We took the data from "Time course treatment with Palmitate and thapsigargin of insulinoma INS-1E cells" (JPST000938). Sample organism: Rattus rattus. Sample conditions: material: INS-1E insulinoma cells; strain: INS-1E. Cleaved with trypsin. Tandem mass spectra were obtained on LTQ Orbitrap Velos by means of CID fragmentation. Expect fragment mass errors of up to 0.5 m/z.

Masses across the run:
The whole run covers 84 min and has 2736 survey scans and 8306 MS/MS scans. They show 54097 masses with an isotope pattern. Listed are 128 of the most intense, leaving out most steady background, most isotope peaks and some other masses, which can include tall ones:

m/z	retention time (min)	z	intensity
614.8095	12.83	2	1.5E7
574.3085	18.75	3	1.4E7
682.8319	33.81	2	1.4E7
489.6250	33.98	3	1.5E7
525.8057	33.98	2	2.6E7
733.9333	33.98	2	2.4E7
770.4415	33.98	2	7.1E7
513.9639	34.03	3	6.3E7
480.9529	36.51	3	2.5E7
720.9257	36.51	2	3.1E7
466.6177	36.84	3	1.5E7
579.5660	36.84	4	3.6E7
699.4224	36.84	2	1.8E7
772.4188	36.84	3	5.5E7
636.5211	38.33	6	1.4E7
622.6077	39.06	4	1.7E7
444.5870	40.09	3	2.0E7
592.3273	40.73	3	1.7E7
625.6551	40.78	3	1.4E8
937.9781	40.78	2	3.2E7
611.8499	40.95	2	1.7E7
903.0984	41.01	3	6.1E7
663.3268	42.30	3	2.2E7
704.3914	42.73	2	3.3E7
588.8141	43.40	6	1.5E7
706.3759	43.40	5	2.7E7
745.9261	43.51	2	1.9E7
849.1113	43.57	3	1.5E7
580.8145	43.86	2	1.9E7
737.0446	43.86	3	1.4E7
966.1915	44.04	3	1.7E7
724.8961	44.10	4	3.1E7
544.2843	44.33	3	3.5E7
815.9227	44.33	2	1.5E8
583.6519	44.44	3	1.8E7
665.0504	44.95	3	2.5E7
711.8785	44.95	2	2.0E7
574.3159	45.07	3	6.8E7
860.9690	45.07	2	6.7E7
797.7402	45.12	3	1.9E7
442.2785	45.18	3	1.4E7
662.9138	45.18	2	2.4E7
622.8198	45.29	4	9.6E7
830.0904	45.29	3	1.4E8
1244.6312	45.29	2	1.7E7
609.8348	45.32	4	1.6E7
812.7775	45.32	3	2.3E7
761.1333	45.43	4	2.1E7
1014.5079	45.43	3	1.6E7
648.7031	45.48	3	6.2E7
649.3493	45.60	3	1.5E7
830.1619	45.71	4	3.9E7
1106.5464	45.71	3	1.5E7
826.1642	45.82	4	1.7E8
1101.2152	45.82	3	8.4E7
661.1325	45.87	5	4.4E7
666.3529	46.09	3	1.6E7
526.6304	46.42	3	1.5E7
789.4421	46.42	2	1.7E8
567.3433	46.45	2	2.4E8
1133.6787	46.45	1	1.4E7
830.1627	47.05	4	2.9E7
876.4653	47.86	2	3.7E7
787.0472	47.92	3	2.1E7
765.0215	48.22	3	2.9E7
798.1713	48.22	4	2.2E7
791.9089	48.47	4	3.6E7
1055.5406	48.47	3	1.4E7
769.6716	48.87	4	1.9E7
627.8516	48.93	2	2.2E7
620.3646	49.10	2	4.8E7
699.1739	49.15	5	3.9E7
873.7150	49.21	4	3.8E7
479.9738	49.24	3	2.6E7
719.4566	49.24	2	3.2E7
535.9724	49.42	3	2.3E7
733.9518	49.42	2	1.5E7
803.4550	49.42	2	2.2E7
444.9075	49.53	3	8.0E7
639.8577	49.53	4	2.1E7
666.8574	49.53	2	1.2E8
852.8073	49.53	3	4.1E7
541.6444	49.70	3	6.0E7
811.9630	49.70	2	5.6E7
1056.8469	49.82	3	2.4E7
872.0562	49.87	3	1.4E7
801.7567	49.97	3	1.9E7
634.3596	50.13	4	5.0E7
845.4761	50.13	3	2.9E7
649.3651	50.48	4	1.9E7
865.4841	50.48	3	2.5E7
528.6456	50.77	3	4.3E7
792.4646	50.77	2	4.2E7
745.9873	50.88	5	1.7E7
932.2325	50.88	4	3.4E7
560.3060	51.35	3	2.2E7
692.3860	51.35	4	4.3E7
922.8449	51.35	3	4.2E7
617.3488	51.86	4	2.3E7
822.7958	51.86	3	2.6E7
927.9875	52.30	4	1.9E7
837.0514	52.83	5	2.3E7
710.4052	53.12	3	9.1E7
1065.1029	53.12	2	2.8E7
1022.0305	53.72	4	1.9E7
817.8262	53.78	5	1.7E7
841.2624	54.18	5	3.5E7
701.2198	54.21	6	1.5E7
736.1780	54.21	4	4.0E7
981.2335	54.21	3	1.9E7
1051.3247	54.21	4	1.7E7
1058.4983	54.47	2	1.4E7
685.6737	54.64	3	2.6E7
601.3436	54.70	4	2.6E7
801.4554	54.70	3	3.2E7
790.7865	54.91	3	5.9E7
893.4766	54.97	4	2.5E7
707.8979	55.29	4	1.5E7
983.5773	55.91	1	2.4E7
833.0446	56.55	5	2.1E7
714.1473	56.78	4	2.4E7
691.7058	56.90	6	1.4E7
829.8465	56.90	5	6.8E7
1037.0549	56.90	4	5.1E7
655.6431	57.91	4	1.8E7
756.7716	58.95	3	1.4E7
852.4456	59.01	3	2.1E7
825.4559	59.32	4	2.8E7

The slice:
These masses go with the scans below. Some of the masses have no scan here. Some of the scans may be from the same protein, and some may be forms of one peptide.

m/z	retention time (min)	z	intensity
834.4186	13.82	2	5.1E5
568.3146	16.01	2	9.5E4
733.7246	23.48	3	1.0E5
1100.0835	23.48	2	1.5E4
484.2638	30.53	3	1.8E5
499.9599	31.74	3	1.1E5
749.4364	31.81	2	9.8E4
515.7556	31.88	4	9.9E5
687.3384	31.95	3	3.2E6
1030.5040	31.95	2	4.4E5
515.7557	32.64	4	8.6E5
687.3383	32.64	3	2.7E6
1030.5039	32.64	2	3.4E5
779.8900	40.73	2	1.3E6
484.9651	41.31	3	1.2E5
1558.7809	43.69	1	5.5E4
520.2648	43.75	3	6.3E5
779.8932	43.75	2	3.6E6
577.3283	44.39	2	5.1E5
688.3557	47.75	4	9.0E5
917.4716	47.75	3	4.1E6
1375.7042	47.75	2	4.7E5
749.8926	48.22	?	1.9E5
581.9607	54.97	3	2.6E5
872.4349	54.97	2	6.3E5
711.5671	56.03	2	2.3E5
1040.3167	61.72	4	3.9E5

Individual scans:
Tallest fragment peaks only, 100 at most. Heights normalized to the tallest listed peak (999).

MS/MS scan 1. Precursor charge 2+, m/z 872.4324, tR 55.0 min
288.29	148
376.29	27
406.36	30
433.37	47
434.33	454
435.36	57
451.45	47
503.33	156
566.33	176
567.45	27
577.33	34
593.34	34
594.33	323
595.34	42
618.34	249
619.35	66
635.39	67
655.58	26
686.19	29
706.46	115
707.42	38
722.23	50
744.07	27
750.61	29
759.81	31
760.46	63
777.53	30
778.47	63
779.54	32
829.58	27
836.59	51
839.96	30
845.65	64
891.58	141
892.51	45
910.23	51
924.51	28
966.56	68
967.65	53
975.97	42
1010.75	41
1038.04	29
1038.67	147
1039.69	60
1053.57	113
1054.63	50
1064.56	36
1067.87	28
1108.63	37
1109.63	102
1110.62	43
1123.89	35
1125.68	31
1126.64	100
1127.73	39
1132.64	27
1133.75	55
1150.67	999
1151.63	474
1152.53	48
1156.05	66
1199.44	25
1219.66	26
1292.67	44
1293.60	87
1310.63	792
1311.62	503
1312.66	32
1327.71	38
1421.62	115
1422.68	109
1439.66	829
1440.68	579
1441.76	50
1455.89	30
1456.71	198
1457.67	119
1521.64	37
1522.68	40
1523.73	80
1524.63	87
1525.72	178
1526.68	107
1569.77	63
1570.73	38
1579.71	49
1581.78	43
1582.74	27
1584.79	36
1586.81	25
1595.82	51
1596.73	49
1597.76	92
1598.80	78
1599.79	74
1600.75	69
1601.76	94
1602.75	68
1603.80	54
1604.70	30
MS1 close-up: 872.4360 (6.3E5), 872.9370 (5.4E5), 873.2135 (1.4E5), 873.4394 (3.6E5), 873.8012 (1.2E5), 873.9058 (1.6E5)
Interpretation: [iTRAQ8plex]-EC[Carbamidomethyl]PSIFAW[Dioxidation]EIR
Certainty: 90%
Source protein: Paired box protein Pax-6 (Pax6, P63016, Rattus norvegicus)
Ion assignments: 288.29 (y2), 406.36 (a1), 434.33 (b1), 435.36 (b1 iso1), 566.33 (a2), 594.33 (b2), 595.34 (b2 iso1), 618.34 (y4-NH3), 619.35 (y4-NH3 iso1), 635.39 (y4), 706.46 (y5), 707.42 (y5 iso1), 760.46 (b4-H2O), 778.47 (b4), 779.54 (b4 iso1), 891.58 (b5), 892.51 (b5 iso1), 966.56 (y7), 967.65 (y7 iso1), 1038.67 (b6), 1039.69 (b6 iso1), 1053.57 (y8), 1054.63 (y8 iso1), 1109.63 (b7), 1110.62 (b7 iso1), 1132.64 (y9-H2O), 1150.67 (y9), 1151.63 (y9 iso1), 1292.67 (y10-H2O), 1293.60 (y10-NH3), 1310.63 (y10), 1311.62 (y10 iso1), 1327.71 (b8), 1456.71 (b9), 1457.67 (b9 iso1), 1569.77 (b10), 1570.73 (b10 iso1)

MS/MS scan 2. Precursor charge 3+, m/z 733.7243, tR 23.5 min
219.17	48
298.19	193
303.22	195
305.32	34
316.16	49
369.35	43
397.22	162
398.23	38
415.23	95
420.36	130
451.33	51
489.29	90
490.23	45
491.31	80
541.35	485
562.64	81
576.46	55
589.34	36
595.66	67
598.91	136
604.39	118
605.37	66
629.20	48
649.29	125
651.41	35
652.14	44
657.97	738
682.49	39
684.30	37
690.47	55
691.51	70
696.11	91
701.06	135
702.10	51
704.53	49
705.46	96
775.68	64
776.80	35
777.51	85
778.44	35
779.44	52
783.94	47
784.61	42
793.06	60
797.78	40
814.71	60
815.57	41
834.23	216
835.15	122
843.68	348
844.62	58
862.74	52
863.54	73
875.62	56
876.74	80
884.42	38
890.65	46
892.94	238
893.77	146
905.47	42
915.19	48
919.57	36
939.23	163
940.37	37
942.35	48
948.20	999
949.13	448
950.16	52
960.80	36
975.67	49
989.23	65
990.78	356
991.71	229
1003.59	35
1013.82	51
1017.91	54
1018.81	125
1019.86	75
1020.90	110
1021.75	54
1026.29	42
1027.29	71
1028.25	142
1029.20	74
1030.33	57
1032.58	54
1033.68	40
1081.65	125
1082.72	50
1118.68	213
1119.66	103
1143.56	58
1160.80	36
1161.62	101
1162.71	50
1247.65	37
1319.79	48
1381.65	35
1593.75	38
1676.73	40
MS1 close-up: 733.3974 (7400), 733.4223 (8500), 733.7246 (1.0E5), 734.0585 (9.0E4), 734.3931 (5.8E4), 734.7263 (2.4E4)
Interpretation: [Acetyl]-ADSVVGK[iTRAQ8plex]DK[iTRAQ8plex]C[Carbamidomethyl]GEQR
Certainty: 99%
Source protein: Chromatin accessibility complex subunit 1 (Chrac1, A0ABK0LIV5, Rattus norvegicus)
Ion assignments: 298.19 (b3-H2O), 303.22 (y2), 316.16 (b3), 397.22 (b4-H2O), 398.23 (b4-H2O iso1), 415.23 (b4), 489.29 (y4), 541.35 (y6++), 598.91 (y7++), 649.29 (y5), 657.97 (y12+++), 696.11 (y13+++), 843.68 (y9++), 892.94 (y10++), 1003.59 (b7), 1081.65 (y6), 1082.72 (y6 iso1), 1118.68 (b8), 1119.66 (b8 iso1)

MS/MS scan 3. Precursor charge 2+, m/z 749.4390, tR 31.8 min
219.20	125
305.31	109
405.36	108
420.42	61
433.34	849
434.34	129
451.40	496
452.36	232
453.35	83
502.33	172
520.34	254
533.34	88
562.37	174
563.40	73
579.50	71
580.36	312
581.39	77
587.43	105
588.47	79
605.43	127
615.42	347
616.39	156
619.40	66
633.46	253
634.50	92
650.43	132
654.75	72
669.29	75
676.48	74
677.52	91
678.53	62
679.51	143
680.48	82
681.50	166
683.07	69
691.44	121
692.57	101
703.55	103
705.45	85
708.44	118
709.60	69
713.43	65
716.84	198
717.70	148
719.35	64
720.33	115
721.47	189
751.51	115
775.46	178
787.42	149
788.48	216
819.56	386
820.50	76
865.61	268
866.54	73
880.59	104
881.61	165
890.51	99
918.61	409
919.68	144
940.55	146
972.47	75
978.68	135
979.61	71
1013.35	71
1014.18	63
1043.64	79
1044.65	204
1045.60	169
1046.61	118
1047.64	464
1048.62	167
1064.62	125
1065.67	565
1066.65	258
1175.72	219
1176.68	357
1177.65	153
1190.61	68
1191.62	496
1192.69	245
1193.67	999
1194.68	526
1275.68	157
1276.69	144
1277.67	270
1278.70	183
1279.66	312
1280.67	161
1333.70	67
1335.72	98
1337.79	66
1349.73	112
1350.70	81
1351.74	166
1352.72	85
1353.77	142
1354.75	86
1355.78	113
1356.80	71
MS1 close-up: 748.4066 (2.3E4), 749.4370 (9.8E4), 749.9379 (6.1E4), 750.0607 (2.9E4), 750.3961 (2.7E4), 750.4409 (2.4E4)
Interpretation: [iTRAQ8plex]-QSLDAVEK[iTRAQ8plex]
Certainty: 95%
Source protein: Carnitine O-palmitoyltransferase 1, liver isoform (Cpt1a, P32198, Rattus norvegicus)
Ion assignments: 405.36 (a1), 433.34 (b1), 451.40 (y1), 502.33 (b2-H2O), 520.34 (b2), 533.34 (y7++), 562.37 (y2-H2O), 580.36 (y2), 581.39 (y2 iso1), 605.43 (a3), 615.42 (b3-H2O), 633.46 (b3), 634.50 (b3 iso1), 679.51 (y3), 680.48 (y3 iso1), 819.56 (b5), 820.50 (b5 iso1), 865.61 (y5), 866.54 (y5 iso1), 918.61 (b6), 919.68 (b6 iso1), 978.68 (y6), 979.61 (y6 iso1), 1047.64 (b7), 1065.67 (y7), 1066.65 (y7 iso1)

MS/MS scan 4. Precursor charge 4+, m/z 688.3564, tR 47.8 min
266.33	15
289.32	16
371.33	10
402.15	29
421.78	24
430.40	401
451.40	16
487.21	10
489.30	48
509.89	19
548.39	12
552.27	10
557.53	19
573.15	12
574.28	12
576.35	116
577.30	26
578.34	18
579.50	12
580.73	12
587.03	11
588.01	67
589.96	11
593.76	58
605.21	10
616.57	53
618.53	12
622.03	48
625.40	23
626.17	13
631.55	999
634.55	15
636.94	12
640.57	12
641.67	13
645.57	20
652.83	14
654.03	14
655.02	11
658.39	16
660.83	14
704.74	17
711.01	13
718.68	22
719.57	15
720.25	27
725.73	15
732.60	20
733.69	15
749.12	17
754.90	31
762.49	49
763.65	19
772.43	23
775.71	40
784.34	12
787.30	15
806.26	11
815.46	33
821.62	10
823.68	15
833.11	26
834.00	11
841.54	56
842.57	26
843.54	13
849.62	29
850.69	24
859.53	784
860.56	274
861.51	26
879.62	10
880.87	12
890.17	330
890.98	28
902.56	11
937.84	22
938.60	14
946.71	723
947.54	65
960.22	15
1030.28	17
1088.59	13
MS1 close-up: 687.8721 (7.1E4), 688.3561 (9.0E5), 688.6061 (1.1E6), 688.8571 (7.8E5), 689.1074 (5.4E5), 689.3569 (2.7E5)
Interpretation: [iTRAQ8plex]-DRLLSEGVC[Carbamidomethyl]TNDNIPSVSSINR
Certainty: 99%
Source protein: Paired box protein Pax-6 (Pax6, P63016, Rattus norvegicus)
Ion assignments: 430.40 (y8++), 489.30 (y4), 576.35 (y5 or b2), 588.01 (b8++), 762.49 (y7), 763.65 (y7 iso1), 775.71 (b11++), 833.11 (b12++), 841.54 (y8-H2O), 842.57 (y8-H2O iso1), 859.53 (y8), 860.56 (y8 iso1), 890.17 (b13++), 946.71 (b14++)

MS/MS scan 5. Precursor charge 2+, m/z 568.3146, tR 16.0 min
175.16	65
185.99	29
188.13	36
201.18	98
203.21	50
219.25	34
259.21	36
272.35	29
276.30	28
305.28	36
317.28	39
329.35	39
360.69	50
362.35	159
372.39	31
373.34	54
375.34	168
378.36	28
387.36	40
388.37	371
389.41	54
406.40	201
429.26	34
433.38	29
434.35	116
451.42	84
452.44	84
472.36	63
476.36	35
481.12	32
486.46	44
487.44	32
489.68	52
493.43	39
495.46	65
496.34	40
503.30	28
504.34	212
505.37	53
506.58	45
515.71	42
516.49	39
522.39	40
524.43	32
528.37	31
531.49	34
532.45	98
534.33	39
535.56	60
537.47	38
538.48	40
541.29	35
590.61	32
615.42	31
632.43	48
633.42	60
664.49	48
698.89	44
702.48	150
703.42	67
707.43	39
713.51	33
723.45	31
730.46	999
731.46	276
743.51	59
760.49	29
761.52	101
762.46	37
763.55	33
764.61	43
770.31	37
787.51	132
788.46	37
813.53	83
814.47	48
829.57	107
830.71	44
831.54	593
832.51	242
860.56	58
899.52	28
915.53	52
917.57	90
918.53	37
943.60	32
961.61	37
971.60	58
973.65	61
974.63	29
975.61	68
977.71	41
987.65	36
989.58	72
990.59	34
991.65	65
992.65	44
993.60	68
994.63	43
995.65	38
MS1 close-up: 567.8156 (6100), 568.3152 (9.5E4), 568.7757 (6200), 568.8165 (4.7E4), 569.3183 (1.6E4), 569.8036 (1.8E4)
Interpretation: [iTRAQ8plex]-TPEEVTR
Certainty: 98%
Source protein: Arginase-1 (Arg1, P07824, Rattus norvegicus)
Ion assignments: 175.16 (y1), 259.21 (y2-NH3), 276.30 (y2), 375.34 (y3), 378.36 (a1), 406.40 (b1), 504.34 (y4), 505.37 (y4 iso1), 632.43 (b3), 633.42 (y5), 730.46 (y6), 731.46 (y6 iso1), 743.51 (b4-H2O), 761.52 (b4), 762.46 (b4 iso1), 860.56 (b5), 943.60 (b6-H2O), 961.61 (b6)

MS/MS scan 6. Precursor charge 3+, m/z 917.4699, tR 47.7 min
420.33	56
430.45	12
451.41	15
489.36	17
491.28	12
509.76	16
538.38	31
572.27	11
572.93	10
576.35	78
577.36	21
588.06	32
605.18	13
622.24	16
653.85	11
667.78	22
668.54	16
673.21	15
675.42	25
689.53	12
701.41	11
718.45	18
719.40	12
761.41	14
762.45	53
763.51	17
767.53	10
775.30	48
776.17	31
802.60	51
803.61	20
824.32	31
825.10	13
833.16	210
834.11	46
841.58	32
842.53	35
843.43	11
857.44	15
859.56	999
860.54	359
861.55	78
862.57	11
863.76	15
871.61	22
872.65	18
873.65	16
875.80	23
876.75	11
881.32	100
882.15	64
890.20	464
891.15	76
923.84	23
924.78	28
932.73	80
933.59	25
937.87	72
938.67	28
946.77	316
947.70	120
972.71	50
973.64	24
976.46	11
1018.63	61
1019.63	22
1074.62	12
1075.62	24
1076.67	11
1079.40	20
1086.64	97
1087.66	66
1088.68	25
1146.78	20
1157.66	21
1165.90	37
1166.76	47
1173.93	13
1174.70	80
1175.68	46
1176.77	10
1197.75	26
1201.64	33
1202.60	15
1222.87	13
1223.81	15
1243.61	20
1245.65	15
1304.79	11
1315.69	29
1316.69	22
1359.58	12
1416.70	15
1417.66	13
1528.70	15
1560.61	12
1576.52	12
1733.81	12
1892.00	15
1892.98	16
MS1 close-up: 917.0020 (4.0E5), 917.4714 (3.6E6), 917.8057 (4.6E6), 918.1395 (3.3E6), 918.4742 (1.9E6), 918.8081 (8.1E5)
The same neutral mass as scan 4, in a different charge state and at about the same time. Recurring here: that scan's b8++, b12++, b13++, b14++, y7 and y8.
Interpretation: [iTRAQ8plex]-DRLLSEGVC[Carbamidomethyl]TNDNIPSVSSINR
Certainty: 99%
Source protein: Paired box protein Pax-6 (Pax6, P63016, Rattus norvegicus)
Ion assignments: 420.33 (b1), 538.38 (b7++), 588.06 (b8++), 675.42 (y6), 762.45 (y7), 763.51 (y7 iso1), 802.60 (b4), 803.61 (b4 iso1), 833.16 (b12++), 841.58 (y8-H2O), 842.53 (y8-NH3), 843.43 (y8-NH3 iso1), 859.56 (y8), 860.54 (y8 iso1), 871.61 (b5-H2O), 881.32 (b13-H2O++ or b13-NH3++), 890.20 (b13++), 946.77 (b14++), 972.71 (y9), 973.64 (y9 iso1), 1018.63 (b6), 1019.63 (b6 iso1), 1075.62 (b7), 1076.67 (b7 iso1), 1086.64 (y10), 1087.66 (y10 iso1), 1174.70 (b8), 1175.68 (b8 iso1), 1201.64 (y11), 1202.60 (y11 iso1), 1315.69 (y12), 1416.70 (y13), 1417.66 (y13 iso1), 1892.00 (b14), 1892.98 (b14 iso1)

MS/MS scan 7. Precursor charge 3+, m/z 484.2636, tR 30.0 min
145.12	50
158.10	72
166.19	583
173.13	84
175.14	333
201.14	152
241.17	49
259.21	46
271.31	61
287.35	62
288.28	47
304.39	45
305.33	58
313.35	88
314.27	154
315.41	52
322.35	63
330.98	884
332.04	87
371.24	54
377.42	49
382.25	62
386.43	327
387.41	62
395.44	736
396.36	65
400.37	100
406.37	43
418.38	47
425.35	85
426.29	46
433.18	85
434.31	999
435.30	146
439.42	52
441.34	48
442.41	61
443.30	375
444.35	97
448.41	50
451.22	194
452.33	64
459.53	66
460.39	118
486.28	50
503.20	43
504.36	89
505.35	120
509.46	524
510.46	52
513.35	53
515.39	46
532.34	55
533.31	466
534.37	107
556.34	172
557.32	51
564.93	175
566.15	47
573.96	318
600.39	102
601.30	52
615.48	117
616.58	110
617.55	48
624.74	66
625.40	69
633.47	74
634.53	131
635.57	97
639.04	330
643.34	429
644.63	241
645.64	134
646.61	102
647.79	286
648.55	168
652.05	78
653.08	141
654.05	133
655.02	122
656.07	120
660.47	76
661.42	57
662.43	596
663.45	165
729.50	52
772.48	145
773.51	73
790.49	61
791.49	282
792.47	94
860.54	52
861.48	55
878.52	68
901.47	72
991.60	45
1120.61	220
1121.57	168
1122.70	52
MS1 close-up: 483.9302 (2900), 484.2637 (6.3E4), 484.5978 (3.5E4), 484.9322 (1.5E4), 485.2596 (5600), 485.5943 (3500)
Interpretation: [iTRAQ8plex]-EVEESLERR
Certainty: 99%
Source protein: E3 ubiquitin-protein transferase MAEA (Maea, Q5RKJ1, Rattus norvegicus)
Ion assignments: 158.10 (y1-NH3), 166.19 (y2++), 175.14 (y1), 287.35 (y4++), 314.27 (y2-NH3), 330.98 (y5++), 386.43 (y6-H2O++), 395.44 (y6++), 406.37 (a1), 434.31 (b1), 435.30 (b1 iso1), 443.30 (y3-NH3), 444.35 (y3-NH3 iso1), 460.39 (y3), 505.35 (a2), 509.46 (y8++), 515.39 (b2-H2O), 533.31 (b2), 534.37 (b2 iso1), 556.34 (y4-NH3), 557.32 (y4-NH3 iso1), 639.04 (b8++), 660.47 (y5), 662.43 (b3), 663.45 (b3 iso1), 772.48 (y6-NH3), 791.49 (b4), 792.47 (b4 iso1), 878.52 (b5), 901.47 (y7-NH3), 991.60 (b6), 1120.61 (b7), 1121.57 (b7 iso1)

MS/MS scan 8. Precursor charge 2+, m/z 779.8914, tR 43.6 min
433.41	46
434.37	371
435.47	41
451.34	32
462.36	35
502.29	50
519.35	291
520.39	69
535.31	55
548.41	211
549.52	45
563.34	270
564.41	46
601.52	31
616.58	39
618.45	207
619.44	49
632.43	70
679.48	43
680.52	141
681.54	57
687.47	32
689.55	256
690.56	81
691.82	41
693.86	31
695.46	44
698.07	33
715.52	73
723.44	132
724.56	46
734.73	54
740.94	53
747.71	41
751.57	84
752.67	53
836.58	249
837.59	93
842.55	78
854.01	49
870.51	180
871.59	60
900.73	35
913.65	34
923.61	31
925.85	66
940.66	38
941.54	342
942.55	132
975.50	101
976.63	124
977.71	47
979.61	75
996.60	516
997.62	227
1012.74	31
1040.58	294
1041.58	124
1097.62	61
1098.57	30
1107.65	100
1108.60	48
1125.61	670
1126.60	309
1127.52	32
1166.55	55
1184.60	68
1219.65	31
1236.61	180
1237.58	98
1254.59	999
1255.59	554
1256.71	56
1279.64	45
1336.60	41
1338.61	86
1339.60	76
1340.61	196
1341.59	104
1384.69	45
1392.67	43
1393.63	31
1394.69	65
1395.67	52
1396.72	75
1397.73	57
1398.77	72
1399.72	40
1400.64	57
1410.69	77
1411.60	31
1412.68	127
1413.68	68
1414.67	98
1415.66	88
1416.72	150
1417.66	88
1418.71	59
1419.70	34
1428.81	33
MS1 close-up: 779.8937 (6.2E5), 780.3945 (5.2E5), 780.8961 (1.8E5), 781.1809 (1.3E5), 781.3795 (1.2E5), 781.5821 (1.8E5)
Interpretation: [iTRAQ8plex]-EEC[Carbamidomethyl]FAVGSLSR
Certainty: 99%
Source protein: Sec1 family domain containing 2 (Scfd2, Q5U2R9, Rattus norvegicus)
Ion assignments: 434.37 (b1), 435.47 (b1 iso1), 462.36 (y4), 519.35 (y5), 520.39 (y5 iso1), 535.31 (a2), 563.34 (b2 or y10++), 601.52 (y6-NH3), 618.45 (y6), 619.44 (y6 iso1), 689.55 (y7), 690.56 (y7 iso1), 695.46 (a3), 723.44 (b3), 724.56 (b3 iso1), 836.58 (y8), 837.59 (y8 iso1), 842.55 (a4), 870.51 (b4), 871.59 (b4 iso1), 923.61 (b5-H2O), 941.54 (b5), 942.55 (b5 iso1), 979.61 (y9-NH3), 996.60 (y9), 997.62 (y9 iso1), 1040.58 (b6), 1041.58 (b6 iso1), 1097.62 (b7), 1098.57 (b7 iso1), 1107.65 (y10-H2O), 1125.61 (y10), 1126.60 (y10 iso1), 1166.55 (b8-H2O), 1184.60 (b8), 1279.64 (b9-H2O), 1384.69 (b10)

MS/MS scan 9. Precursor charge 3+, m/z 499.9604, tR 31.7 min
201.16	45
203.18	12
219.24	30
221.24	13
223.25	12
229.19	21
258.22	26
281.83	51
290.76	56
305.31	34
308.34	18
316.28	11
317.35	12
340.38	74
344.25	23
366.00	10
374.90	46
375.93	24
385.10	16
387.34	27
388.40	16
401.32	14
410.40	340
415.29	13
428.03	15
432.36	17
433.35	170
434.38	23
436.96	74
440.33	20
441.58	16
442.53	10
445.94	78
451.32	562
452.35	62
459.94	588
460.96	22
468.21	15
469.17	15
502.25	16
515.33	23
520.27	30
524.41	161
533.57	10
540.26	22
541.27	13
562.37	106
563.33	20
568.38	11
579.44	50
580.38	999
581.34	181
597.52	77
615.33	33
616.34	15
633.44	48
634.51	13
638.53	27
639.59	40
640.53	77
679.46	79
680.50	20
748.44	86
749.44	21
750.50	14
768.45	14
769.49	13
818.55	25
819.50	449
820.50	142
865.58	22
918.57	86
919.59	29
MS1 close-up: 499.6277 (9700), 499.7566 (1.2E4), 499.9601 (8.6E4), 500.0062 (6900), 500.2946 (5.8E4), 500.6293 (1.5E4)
Same neutral mass as scan 3, at another charge and at about the same time. The peaks in common include that scan's b2, b3, b5, b6, y1, y2, y3 and y5.
Interpretation: [iTRAQ8plex]-QSLDAVEK[iTRAQ8plex]
Certainty: 99%
Source protein: Carnitine O-palmitoyltransferase 1, liver isoform (Cpt1a, P32198, Rattus norvegicus)
Ion assignments: 290.76 (y2++), 340.38 (y3++), 374.90 (b4++), 410.40 (b5++), 433.35 (b1 or y5++), 451.32 (y1), 452.35 (y1 iso1), 459.94 (b6++), 515.33 (b7-H2O++), 520.27 (b2), 524.41 (b7++ or y7-H2O++), 562.37 (y2-H2O), 563.33 (y2-H2O iso1), 580.38 (y2), 581.34 (y2 iso1), 633.44 (b3), 634.51 (b3 iso1), 679.46 (y3), 680.50 (y3 iso1), 748.44 (b4), 749.44 (b4 iso1), 819.50 (b5), 820.50 (b5 iso1), 865.58 (y5), 918.57 (b6), 919.59 (b6 iso1)

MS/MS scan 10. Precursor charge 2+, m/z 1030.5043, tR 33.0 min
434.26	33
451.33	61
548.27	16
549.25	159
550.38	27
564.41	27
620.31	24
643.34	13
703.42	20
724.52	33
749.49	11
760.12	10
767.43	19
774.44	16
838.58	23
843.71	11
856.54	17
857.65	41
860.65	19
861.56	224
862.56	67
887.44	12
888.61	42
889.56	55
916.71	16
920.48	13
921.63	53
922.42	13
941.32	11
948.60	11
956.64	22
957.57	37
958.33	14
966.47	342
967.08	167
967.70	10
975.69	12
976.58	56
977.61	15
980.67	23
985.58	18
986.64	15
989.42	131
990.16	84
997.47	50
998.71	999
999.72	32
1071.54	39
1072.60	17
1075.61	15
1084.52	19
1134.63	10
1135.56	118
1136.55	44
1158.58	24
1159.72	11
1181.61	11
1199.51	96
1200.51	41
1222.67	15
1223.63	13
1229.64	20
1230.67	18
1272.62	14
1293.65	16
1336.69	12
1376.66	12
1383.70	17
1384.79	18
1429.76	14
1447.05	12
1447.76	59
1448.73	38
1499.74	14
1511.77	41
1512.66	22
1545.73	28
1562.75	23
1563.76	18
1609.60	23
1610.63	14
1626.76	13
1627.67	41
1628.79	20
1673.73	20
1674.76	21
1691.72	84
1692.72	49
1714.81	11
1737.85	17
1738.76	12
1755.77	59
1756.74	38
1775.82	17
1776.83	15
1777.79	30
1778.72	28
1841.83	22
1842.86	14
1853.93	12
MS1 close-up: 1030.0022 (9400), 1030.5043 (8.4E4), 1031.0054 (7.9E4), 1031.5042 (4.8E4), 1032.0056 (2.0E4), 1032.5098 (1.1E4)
Interpretation: [iTRAQ8plex]-EDAM[Oxidation]AM[Oxidation]VDHC[Carbamidomethyl]LK[iTRAQ8plex]
Certainty: 99%
Source protein: Matrin-3 (Matr3, P43244, Rattus norvegicus)
Ion assignments: 434.26 (b1), 451.33 (y1), 549.25 (b2), 550.38 (b2 iso1), 564.41 (y2), 620.31 (b3), 724.52 (y3), 838.58 (b5), 861.56 (y4), 862.56 (y4 iso1), 976.58 (y5), 977.61 (y5 iso1), 1199.51 (b8), 1200.51 (b8 iso1), 1511.77 (y10), 1512.66 (y10 iso1), 1609.60 (b11), 1610.63 (b11 iso1)

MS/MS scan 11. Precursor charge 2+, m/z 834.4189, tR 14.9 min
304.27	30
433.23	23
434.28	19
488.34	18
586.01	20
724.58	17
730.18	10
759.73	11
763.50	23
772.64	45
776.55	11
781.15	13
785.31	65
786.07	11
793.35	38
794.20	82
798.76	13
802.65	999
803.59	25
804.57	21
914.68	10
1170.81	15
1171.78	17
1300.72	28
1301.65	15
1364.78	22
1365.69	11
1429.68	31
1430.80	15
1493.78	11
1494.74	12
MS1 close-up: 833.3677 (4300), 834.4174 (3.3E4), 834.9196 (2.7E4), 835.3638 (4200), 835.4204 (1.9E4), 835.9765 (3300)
Interpretation: [iTRAQ8plex]-EM[Oxidation]QLRQEEER
Certainty: 80%
Alternative assignments: anything else 20%
Source protein: Splicing factor proline and glutamine rich (Sfpq, A0ABZ3NND6, Rattus norvegicus), if the peptide is right
Ion assignments: 304.27 (y2), 433.23 (y3), 1364.78 (b8), 1365.69 (b8 iso1), 1493.78 (b9), 1494.74 (b9 iso1)

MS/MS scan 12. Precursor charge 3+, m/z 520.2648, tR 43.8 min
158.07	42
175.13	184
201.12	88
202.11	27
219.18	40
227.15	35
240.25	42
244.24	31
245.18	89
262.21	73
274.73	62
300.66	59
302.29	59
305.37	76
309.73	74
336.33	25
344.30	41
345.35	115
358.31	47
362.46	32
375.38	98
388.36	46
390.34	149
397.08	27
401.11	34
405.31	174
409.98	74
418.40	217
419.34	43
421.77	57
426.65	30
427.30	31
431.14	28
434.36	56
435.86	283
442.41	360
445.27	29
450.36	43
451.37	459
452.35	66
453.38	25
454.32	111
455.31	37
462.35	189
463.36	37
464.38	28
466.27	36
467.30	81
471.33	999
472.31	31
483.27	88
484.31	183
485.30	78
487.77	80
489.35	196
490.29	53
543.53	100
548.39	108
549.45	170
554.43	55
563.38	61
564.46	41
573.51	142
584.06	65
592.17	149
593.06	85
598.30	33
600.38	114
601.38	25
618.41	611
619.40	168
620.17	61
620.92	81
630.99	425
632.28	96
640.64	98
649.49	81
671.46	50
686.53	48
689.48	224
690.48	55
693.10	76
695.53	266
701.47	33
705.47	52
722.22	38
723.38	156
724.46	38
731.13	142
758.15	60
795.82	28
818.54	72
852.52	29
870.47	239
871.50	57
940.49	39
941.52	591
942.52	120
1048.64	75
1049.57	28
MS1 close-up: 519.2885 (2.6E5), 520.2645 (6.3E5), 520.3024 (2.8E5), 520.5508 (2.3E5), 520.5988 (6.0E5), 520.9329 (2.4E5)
The same neutral mass as scan 8, at another charge and at about the same time. The peaks in common include that scan's b1, b3, b4, b5, y4, y6 and y7.
Interpretation: [iTRAQ8plex]-EEC[Carbamidomethyl]FAVGSLSR
Certainty: 99%
Source protein: Sec1 family domain containing 2 (Scfd2, Q5U2R9, Rattus norvegicus)
Ion assignments: 175.13 (y1), 244.24 (y2-H2O), 245.18 (y2-NH3), 262.21 (y2), 309.73 (y6++), 345.35 (y7++), 358.31 (y3-NH3), 375.38 (y3), 434.36 (b1), 445.27 (y4-NH3), 462.35 (y4), 463.36 (y4 iso1), 471.33 (b5++), 549.45 (b7++), 600.38 (y6-H2O), 618.41 (y6), 619.40 (y6 iso1), 649.49 (b9++), 689.48 (y7), 690.48 (y7 iso1), 723.38 (b3), 724.46 (b3 iso1), 870.47 (b4), 871.50 (b4 iso1), 941.52 (b5), 942.52 (b5 iso1)

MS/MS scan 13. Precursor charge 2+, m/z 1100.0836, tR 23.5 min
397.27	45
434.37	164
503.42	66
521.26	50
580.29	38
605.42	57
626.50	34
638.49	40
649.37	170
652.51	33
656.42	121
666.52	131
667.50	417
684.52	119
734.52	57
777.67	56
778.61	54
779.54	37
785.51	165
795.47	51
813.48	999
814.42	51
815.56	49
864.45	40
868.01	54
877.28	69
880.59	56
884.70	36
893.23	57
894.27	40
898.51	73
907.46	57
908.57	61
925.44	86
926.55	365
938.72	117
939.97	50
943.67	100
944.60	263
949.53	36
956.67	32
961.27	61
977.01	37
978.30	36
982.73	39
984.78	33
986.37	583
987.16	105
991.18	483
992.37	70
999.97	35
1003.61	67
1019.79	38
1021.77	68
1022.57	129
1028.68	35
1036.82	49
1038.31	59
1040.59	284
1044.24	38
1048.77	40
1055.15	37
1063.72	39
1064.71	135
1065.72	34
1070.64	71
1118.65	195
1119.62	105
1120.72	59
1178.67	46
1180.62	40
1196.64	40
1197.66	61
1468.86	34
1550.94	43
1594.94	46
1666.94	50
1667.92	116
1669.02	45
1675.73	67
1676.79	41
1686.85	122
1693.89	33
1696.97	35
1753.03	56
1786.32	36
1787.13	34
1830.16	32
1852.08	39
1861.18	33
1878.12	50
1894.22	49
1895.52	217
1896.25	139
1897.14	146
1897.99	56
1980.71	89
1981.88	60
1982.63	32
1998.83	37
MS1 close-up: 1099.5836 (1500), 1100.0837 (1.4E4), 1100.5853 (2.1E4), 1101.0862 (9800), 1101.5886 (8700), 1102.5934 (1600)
Same neutral mass as scan 2, at another charge and at about the same time. Recurring here: scan 2's b7, b8, y5 and y10++.
Interpretation: [Acetyl]-ADSVVGK[iTRAQ8plex]DK[iTRAQ8plex]C[Carbamidomethyl]GEQR
Certainty: 90%
Source protein: Chromatin accessibility complex subunit 1 (Chrac1, A0ABK0LIV5, Rattus norvegicus)
Ion assignments: 397.27 (b4-H2O), 649.37 (y5), 893.23 (y10++), 986.37 (y12++), 1003.61 (b7), 1063.72 (y6-H2O), 1064.71 (y6-NH3), 1065.72 (y6-NH3 iso1), 1118.65 (b8), 1119.62 (b8 iso1), 1178.67 (y7-H2O), 1196.64 (y7), 1550.94 (b9), 1667.92 (y9-H2O), 1693.89 (b10-NH3)

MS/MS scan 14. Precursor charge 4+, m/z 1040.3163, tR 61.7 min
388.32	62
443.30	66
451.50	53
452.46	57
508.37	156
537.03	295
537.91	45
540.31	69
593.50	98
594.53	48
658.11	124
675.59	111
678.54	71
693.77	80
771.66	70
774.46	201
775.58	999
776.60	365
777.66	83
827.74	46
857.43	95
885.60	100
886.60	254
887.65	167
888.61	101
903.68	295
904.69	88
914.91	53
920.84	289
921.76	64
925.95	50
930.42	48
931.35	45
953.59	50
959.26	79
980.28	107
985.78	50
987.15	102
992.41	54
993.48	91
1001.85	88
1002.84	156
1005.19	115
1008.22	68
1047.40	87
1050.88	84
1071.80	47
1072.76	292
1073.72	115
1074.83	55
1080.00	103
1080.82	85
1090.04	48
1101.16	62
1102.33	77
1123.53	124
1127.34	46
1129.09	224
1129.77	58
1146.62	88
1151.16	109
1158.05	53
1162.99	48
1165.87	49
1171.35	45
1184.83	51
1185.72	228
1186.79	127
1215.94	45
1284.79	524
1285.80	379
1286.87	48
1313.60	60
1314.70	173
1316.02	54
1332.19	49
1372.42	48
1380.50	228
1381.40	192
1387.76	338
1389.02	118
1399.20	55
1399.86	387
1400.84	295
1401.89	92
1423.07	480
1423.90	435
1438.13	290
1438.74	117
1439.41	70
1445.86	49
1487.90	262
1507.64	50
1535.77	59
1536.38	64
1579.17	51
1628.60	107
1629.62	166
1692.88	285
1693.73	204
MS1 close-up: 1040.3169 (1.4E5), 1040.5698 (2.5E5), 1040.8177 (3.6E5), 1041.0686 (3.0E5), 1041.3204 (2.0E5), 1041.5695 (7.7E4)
Interpretation: [iTRAQ8plex]-QLEVINAIVDPSM[Oxidation]NLDLLM[Oxidation]GNRAPAGSVQPGLGK[iTRAQ8plex]
Certainty: 98%
Source protein: Centrosomal protein 170B (Cep170b, D4A1G8, Rattus norvegicus)
Ion assignments: 451.50 (y1), 452.46 (y6++), 508.37 (y2), 658.11 (y11++), 675.59 (b3), 678.54 (y4), 771.66 (y13++), 774.46 (b4), 775.58 (y5), 776.60 (y5 iso1), 885.60 (y6-H2O), 886.60 (y6-NH3), 903.68 (y6), 904.69 (y6 iso1), 920.84 (y24+++), 987.15 (y17++), 1002.84 (y7), 1072.76 (b7), 1073.72 (b7 iso1), 1101.16 (y19++), 1129.09 (y30+++), 1129.77 (y9-NH3), 1146.62 (y9), 1185.72 (b8), 1186.79 (b8 iso1), 1284.79 (b9), 1285.80 (b9 iso1), 1314.70 (y11), 1380.50 (y24++), 1399.86 (b10), 1400.84 (b10 iso1), 1423.07 (b23++), 1438.13 (y25++), 1628.60 (b28++), 1692.88 (y30++ or b29++)

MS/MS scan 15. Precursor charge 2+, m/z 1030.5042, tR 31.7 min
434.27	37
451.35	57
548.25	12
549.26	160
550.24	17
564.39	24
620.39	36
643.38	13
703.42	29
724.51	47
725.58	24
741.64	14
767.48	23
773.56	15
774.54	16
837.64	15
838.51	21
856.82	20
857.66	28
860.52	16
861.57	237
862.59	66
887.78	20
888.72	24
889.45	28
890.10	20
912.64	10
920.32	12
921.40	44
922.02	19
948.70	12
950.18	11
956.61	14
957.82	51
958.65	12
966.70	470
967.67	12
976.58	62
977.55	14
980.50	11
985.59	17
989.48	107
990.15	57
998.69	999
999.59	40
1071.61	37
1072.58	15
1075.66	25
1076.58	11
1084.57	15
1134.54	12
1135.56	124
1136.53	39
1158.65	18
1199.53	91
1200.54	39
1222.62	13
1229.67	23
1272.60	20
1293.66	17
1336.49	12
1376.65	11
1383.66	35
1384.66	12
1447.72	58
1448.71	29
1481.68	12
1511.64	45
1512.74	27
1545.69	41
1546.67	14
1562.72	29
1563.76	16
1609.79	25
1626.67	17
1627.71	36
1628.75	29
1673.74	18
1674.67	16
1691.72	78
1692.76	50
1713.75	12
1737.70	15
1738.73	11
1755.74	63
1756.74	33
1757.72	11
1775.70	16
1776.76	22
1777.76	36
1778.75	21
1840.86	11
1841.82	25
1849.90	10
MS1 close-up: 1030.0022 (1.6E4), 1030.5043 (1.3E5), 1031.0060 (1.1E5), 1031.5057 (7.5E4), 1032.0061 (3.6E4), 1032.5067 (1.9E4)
The same precursor as scan 10. Shared peaks include that scan's b5, b8, y1, y2, y3, y4, y5 and y10.
Interpretation: [iTRAQ8plex]-EDAM[Oxidation]AM[Oxidation]VDHC[Carbamidomethyl]LK[iTRAQ8plex]
Certainty: 99%
Source protein: Matrin-3 (Matr3, P43244, Rattus norvegicus)
Ion assignments: 451.35 (y1), 549.26 (b2), 550.24 (b2 iso1), 564.39 (y2), 620.39 (b3), 724.51 (y3), 725.58 (y3 iso1), 767.48 (b4), 838.51 (b5), 861.57 (y4), 862.59 (y4 iso1), 976.58 (y5), 977.55 (y5 iso1), 1075.66 (y6), 1076.58 (y6 iso1), 1199.53 (b8), 1200.54 (b8 iso1), 1511.64 (y10), 1512.74 (y10 iso1)

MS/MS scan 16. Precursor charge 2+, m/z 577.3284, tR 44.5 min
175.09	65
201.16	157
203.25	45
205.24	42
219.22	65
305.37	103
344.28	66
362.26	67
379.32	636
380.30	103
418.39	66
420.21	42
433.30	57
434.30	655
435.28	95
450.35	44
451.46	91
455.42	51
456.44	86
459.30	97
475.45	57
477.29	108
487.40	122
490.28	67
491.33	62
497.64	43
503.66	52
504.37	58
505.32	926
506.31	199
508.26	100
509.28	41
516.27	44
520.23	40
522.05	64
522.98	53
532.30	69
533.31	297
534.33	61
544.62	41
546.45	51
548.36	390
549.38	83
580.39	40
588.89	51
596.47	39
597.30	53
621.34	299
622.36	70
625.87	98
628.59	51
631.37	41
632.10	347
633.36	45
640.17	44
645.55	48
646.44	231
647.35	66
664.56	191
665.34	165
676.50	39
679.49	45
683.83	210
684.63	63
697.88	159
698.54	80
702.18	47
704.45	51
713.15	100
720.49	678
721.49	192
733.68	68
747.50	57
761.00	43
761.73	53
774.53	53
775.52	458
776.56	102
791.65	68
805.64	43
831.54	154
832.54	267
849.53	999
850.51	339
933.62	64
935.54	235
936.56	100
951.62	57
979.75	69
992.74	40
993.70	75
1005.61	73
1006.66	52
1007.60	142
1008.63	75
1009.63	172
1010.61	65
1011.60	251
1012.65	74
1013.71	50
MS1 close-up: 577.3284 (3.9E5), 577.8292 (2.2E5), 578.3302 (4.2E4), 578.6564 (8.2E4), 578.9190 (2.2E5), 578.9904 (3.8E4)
Interpretation: [iTRAQ8plex]-EVLEGFR
Certainty: 98%
Source protein: Transforming, acidic coiled-coil containing protein 2 (Tacc2, A0A0G2K598, Rattus norvegicus)
Ion assignments: 175.09 (y1), 362.26 (y3-NH3), 379.32 (y3), 380.30 (y3 iso1), 434.30 (b1), 435.28 (b1 iso1), 490.28 (y4-H2O), 505.32 (a2), 508.26 (y4), 509.28 (y4 iso1), 533.31 (b2), 534.33 (b2 iso1), 621.34 (y5), 622.36 (y5 iso1), 646.44 (b3), 647.35 (b3 iso1), 720.49 (y6), 721.49 (y6 iso1), 747.50 (a4), 775.52 (b4), 776.56 (b4 iso1), 832.54 (b5), 951.62 (a6)

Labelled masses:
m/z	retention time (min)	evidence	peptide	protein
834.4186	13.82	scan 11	[iTRAQ8plex]-EM[Oxidation]QLRQEEER (uncertain)	Sfpq, if the peptide is right
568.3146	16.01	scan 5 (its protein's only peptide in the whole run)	[iTRAQ8plex]-TPEEVTR	Arg1 (rests on one peptide)
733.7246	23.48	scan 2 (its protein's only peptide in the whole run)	[Acetyl]-ADSVVGK[iTRAQ8plex]DK[iTRAQ8plex]C[Carbamidomethyl]GEQR	Chrac1 (rests on one peptide)
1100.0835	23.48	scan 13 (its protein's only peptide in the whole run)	[Acetyl]-ADSVVGK[iTRAQ8plex]DK[iTRAQ8plex]C[Carbamidomethyl]GEQR	Chrac1 (rests on one peptide)
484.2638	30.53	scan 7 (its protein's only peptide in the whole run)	[iTRAQ8plex]-EVEESLERR	Maea (rests on one peptide)
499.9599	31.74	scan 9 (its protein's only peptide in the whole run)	[iTRAQ8plex]-QSLDAVEK[iTRAQ8plex]	Cpt1a (rests on one peptide)
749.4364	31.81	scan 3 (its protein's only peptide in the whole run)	[iTRAQ8plex]-QSLDAVEK[iTRAQ8plex]	Cpt1a (rests on one peptide)
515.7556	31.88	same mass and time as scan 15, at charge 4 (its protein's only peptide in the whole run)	[iTRAQ8plex]-EDAM[Oxidation]AM[Oxidation]VDHC[Carbamidomethyl]LK[iTRAQ8plex]	Matr3 (rests on one peptide)
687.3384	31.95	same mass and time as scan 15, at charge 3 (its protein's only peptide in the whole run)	[iTRAQ8plex]-EDAM[Oxidation]AM[Oxidation]VDHC[Carbamidomethyl]LK[iTRAQ8plex]	Matr3 (rests on one peptide)
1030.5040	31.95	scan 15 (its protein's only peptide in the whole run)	[iTRAQ8plex]-EDAM[Oxidation]AM[Oxidation]VDHC[Carbamidomethyl]LK[iTRAQ8plex]	Matr3 (rests on one peptide)
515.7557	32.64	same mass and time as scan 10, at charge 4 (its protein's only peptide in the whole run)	[iTRAQ8plex]-EDAM[Oxidation]AM[Oxidation]VDHC[Carbamidomethyl]LK[iTRAQ8plex]	Matr3 (rests on one peptide)
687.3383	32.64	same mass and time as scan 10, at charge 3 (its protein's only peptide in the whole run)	[iTRAQ8plex]-EDAM[Oxidation]AM[Oxidation]VDHC[Carbamidomethyl]LK[iTRAQ8plex]	Matr3 (rests on one peptide)
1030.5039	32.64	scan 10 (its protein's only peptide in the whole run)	[iTRAQ8plex]-EDAM[Oxidation]AM[Oxidation]VDHC[Carbamidomethyl]LK[iTRAQ8plex]	Matr3 (rests on one peptide)
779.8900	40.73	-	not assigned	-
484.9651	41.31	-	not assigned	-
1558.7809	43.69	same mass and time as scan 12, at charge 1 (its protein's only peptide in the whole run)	[iTRAQ8plex]-EEC[Carbamidomethyl]FAVGSLSR	Scfd2 (rests on one peptide)
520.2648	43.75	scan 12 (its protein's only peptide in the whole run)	[iTRAQ8plex]-EEC[Carbamidomethyl]FAVGSLSR	Scfd2 (rests on one peptide)
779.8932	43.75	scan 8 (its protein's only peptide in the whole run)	[iTRAQ8plex]-EEC[Carbamidomethyl]FAVGSLSR	Scfd2 (rests on one peptide)
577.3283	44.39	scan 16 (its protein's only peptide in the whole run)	[iTRAQ8plex]-EVLEGFR	Tacc2 (rests on one peptide)
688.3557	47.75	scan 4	[iTRAQ8plex]-DRLLSEGVC[Carbamidomethyl]TNDNIPSVSSINR	Pax6
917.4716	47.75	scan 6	[iTRAQ8plex]-DRLLSEGVC[Carbamidomethyl]TNDNIPSVSSINR	Pax6
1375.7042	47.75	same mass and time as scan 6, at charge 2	[iTRAQ8plex]-DRLLSEGVC[Carbamidomethyl]TNDNIPSVSSINR	Pax6
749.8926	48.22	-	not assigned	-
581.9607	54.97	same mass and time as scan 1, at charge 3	[iTRAQ8plex]-EC[Carbamidomethyl]PSIFAW[Dioxidation]EIR	Pax6
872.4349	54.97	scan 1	[iTRAQ8plex]-EC[Carbamidomethyl]PSIFAW[Dioxidation]EIR	Pax6
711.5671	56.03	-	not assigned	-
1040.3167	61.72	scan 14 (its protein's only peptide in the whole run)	[iTRAQ8plex]-QLEVINAIVDPSM[Oxidation]NLDLLM[Oxidation]GNRAPAGSVQPGLGK[iTRAQ8plex]	Cep170b (rests on one peptide)

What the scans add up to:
- Scans 1, 4 and 6: 2 peptides of Paired box protein Pax-6 (Pax6, P63016, Rattus norvegicus). These scans cover residues 93-125 of its 422 residues.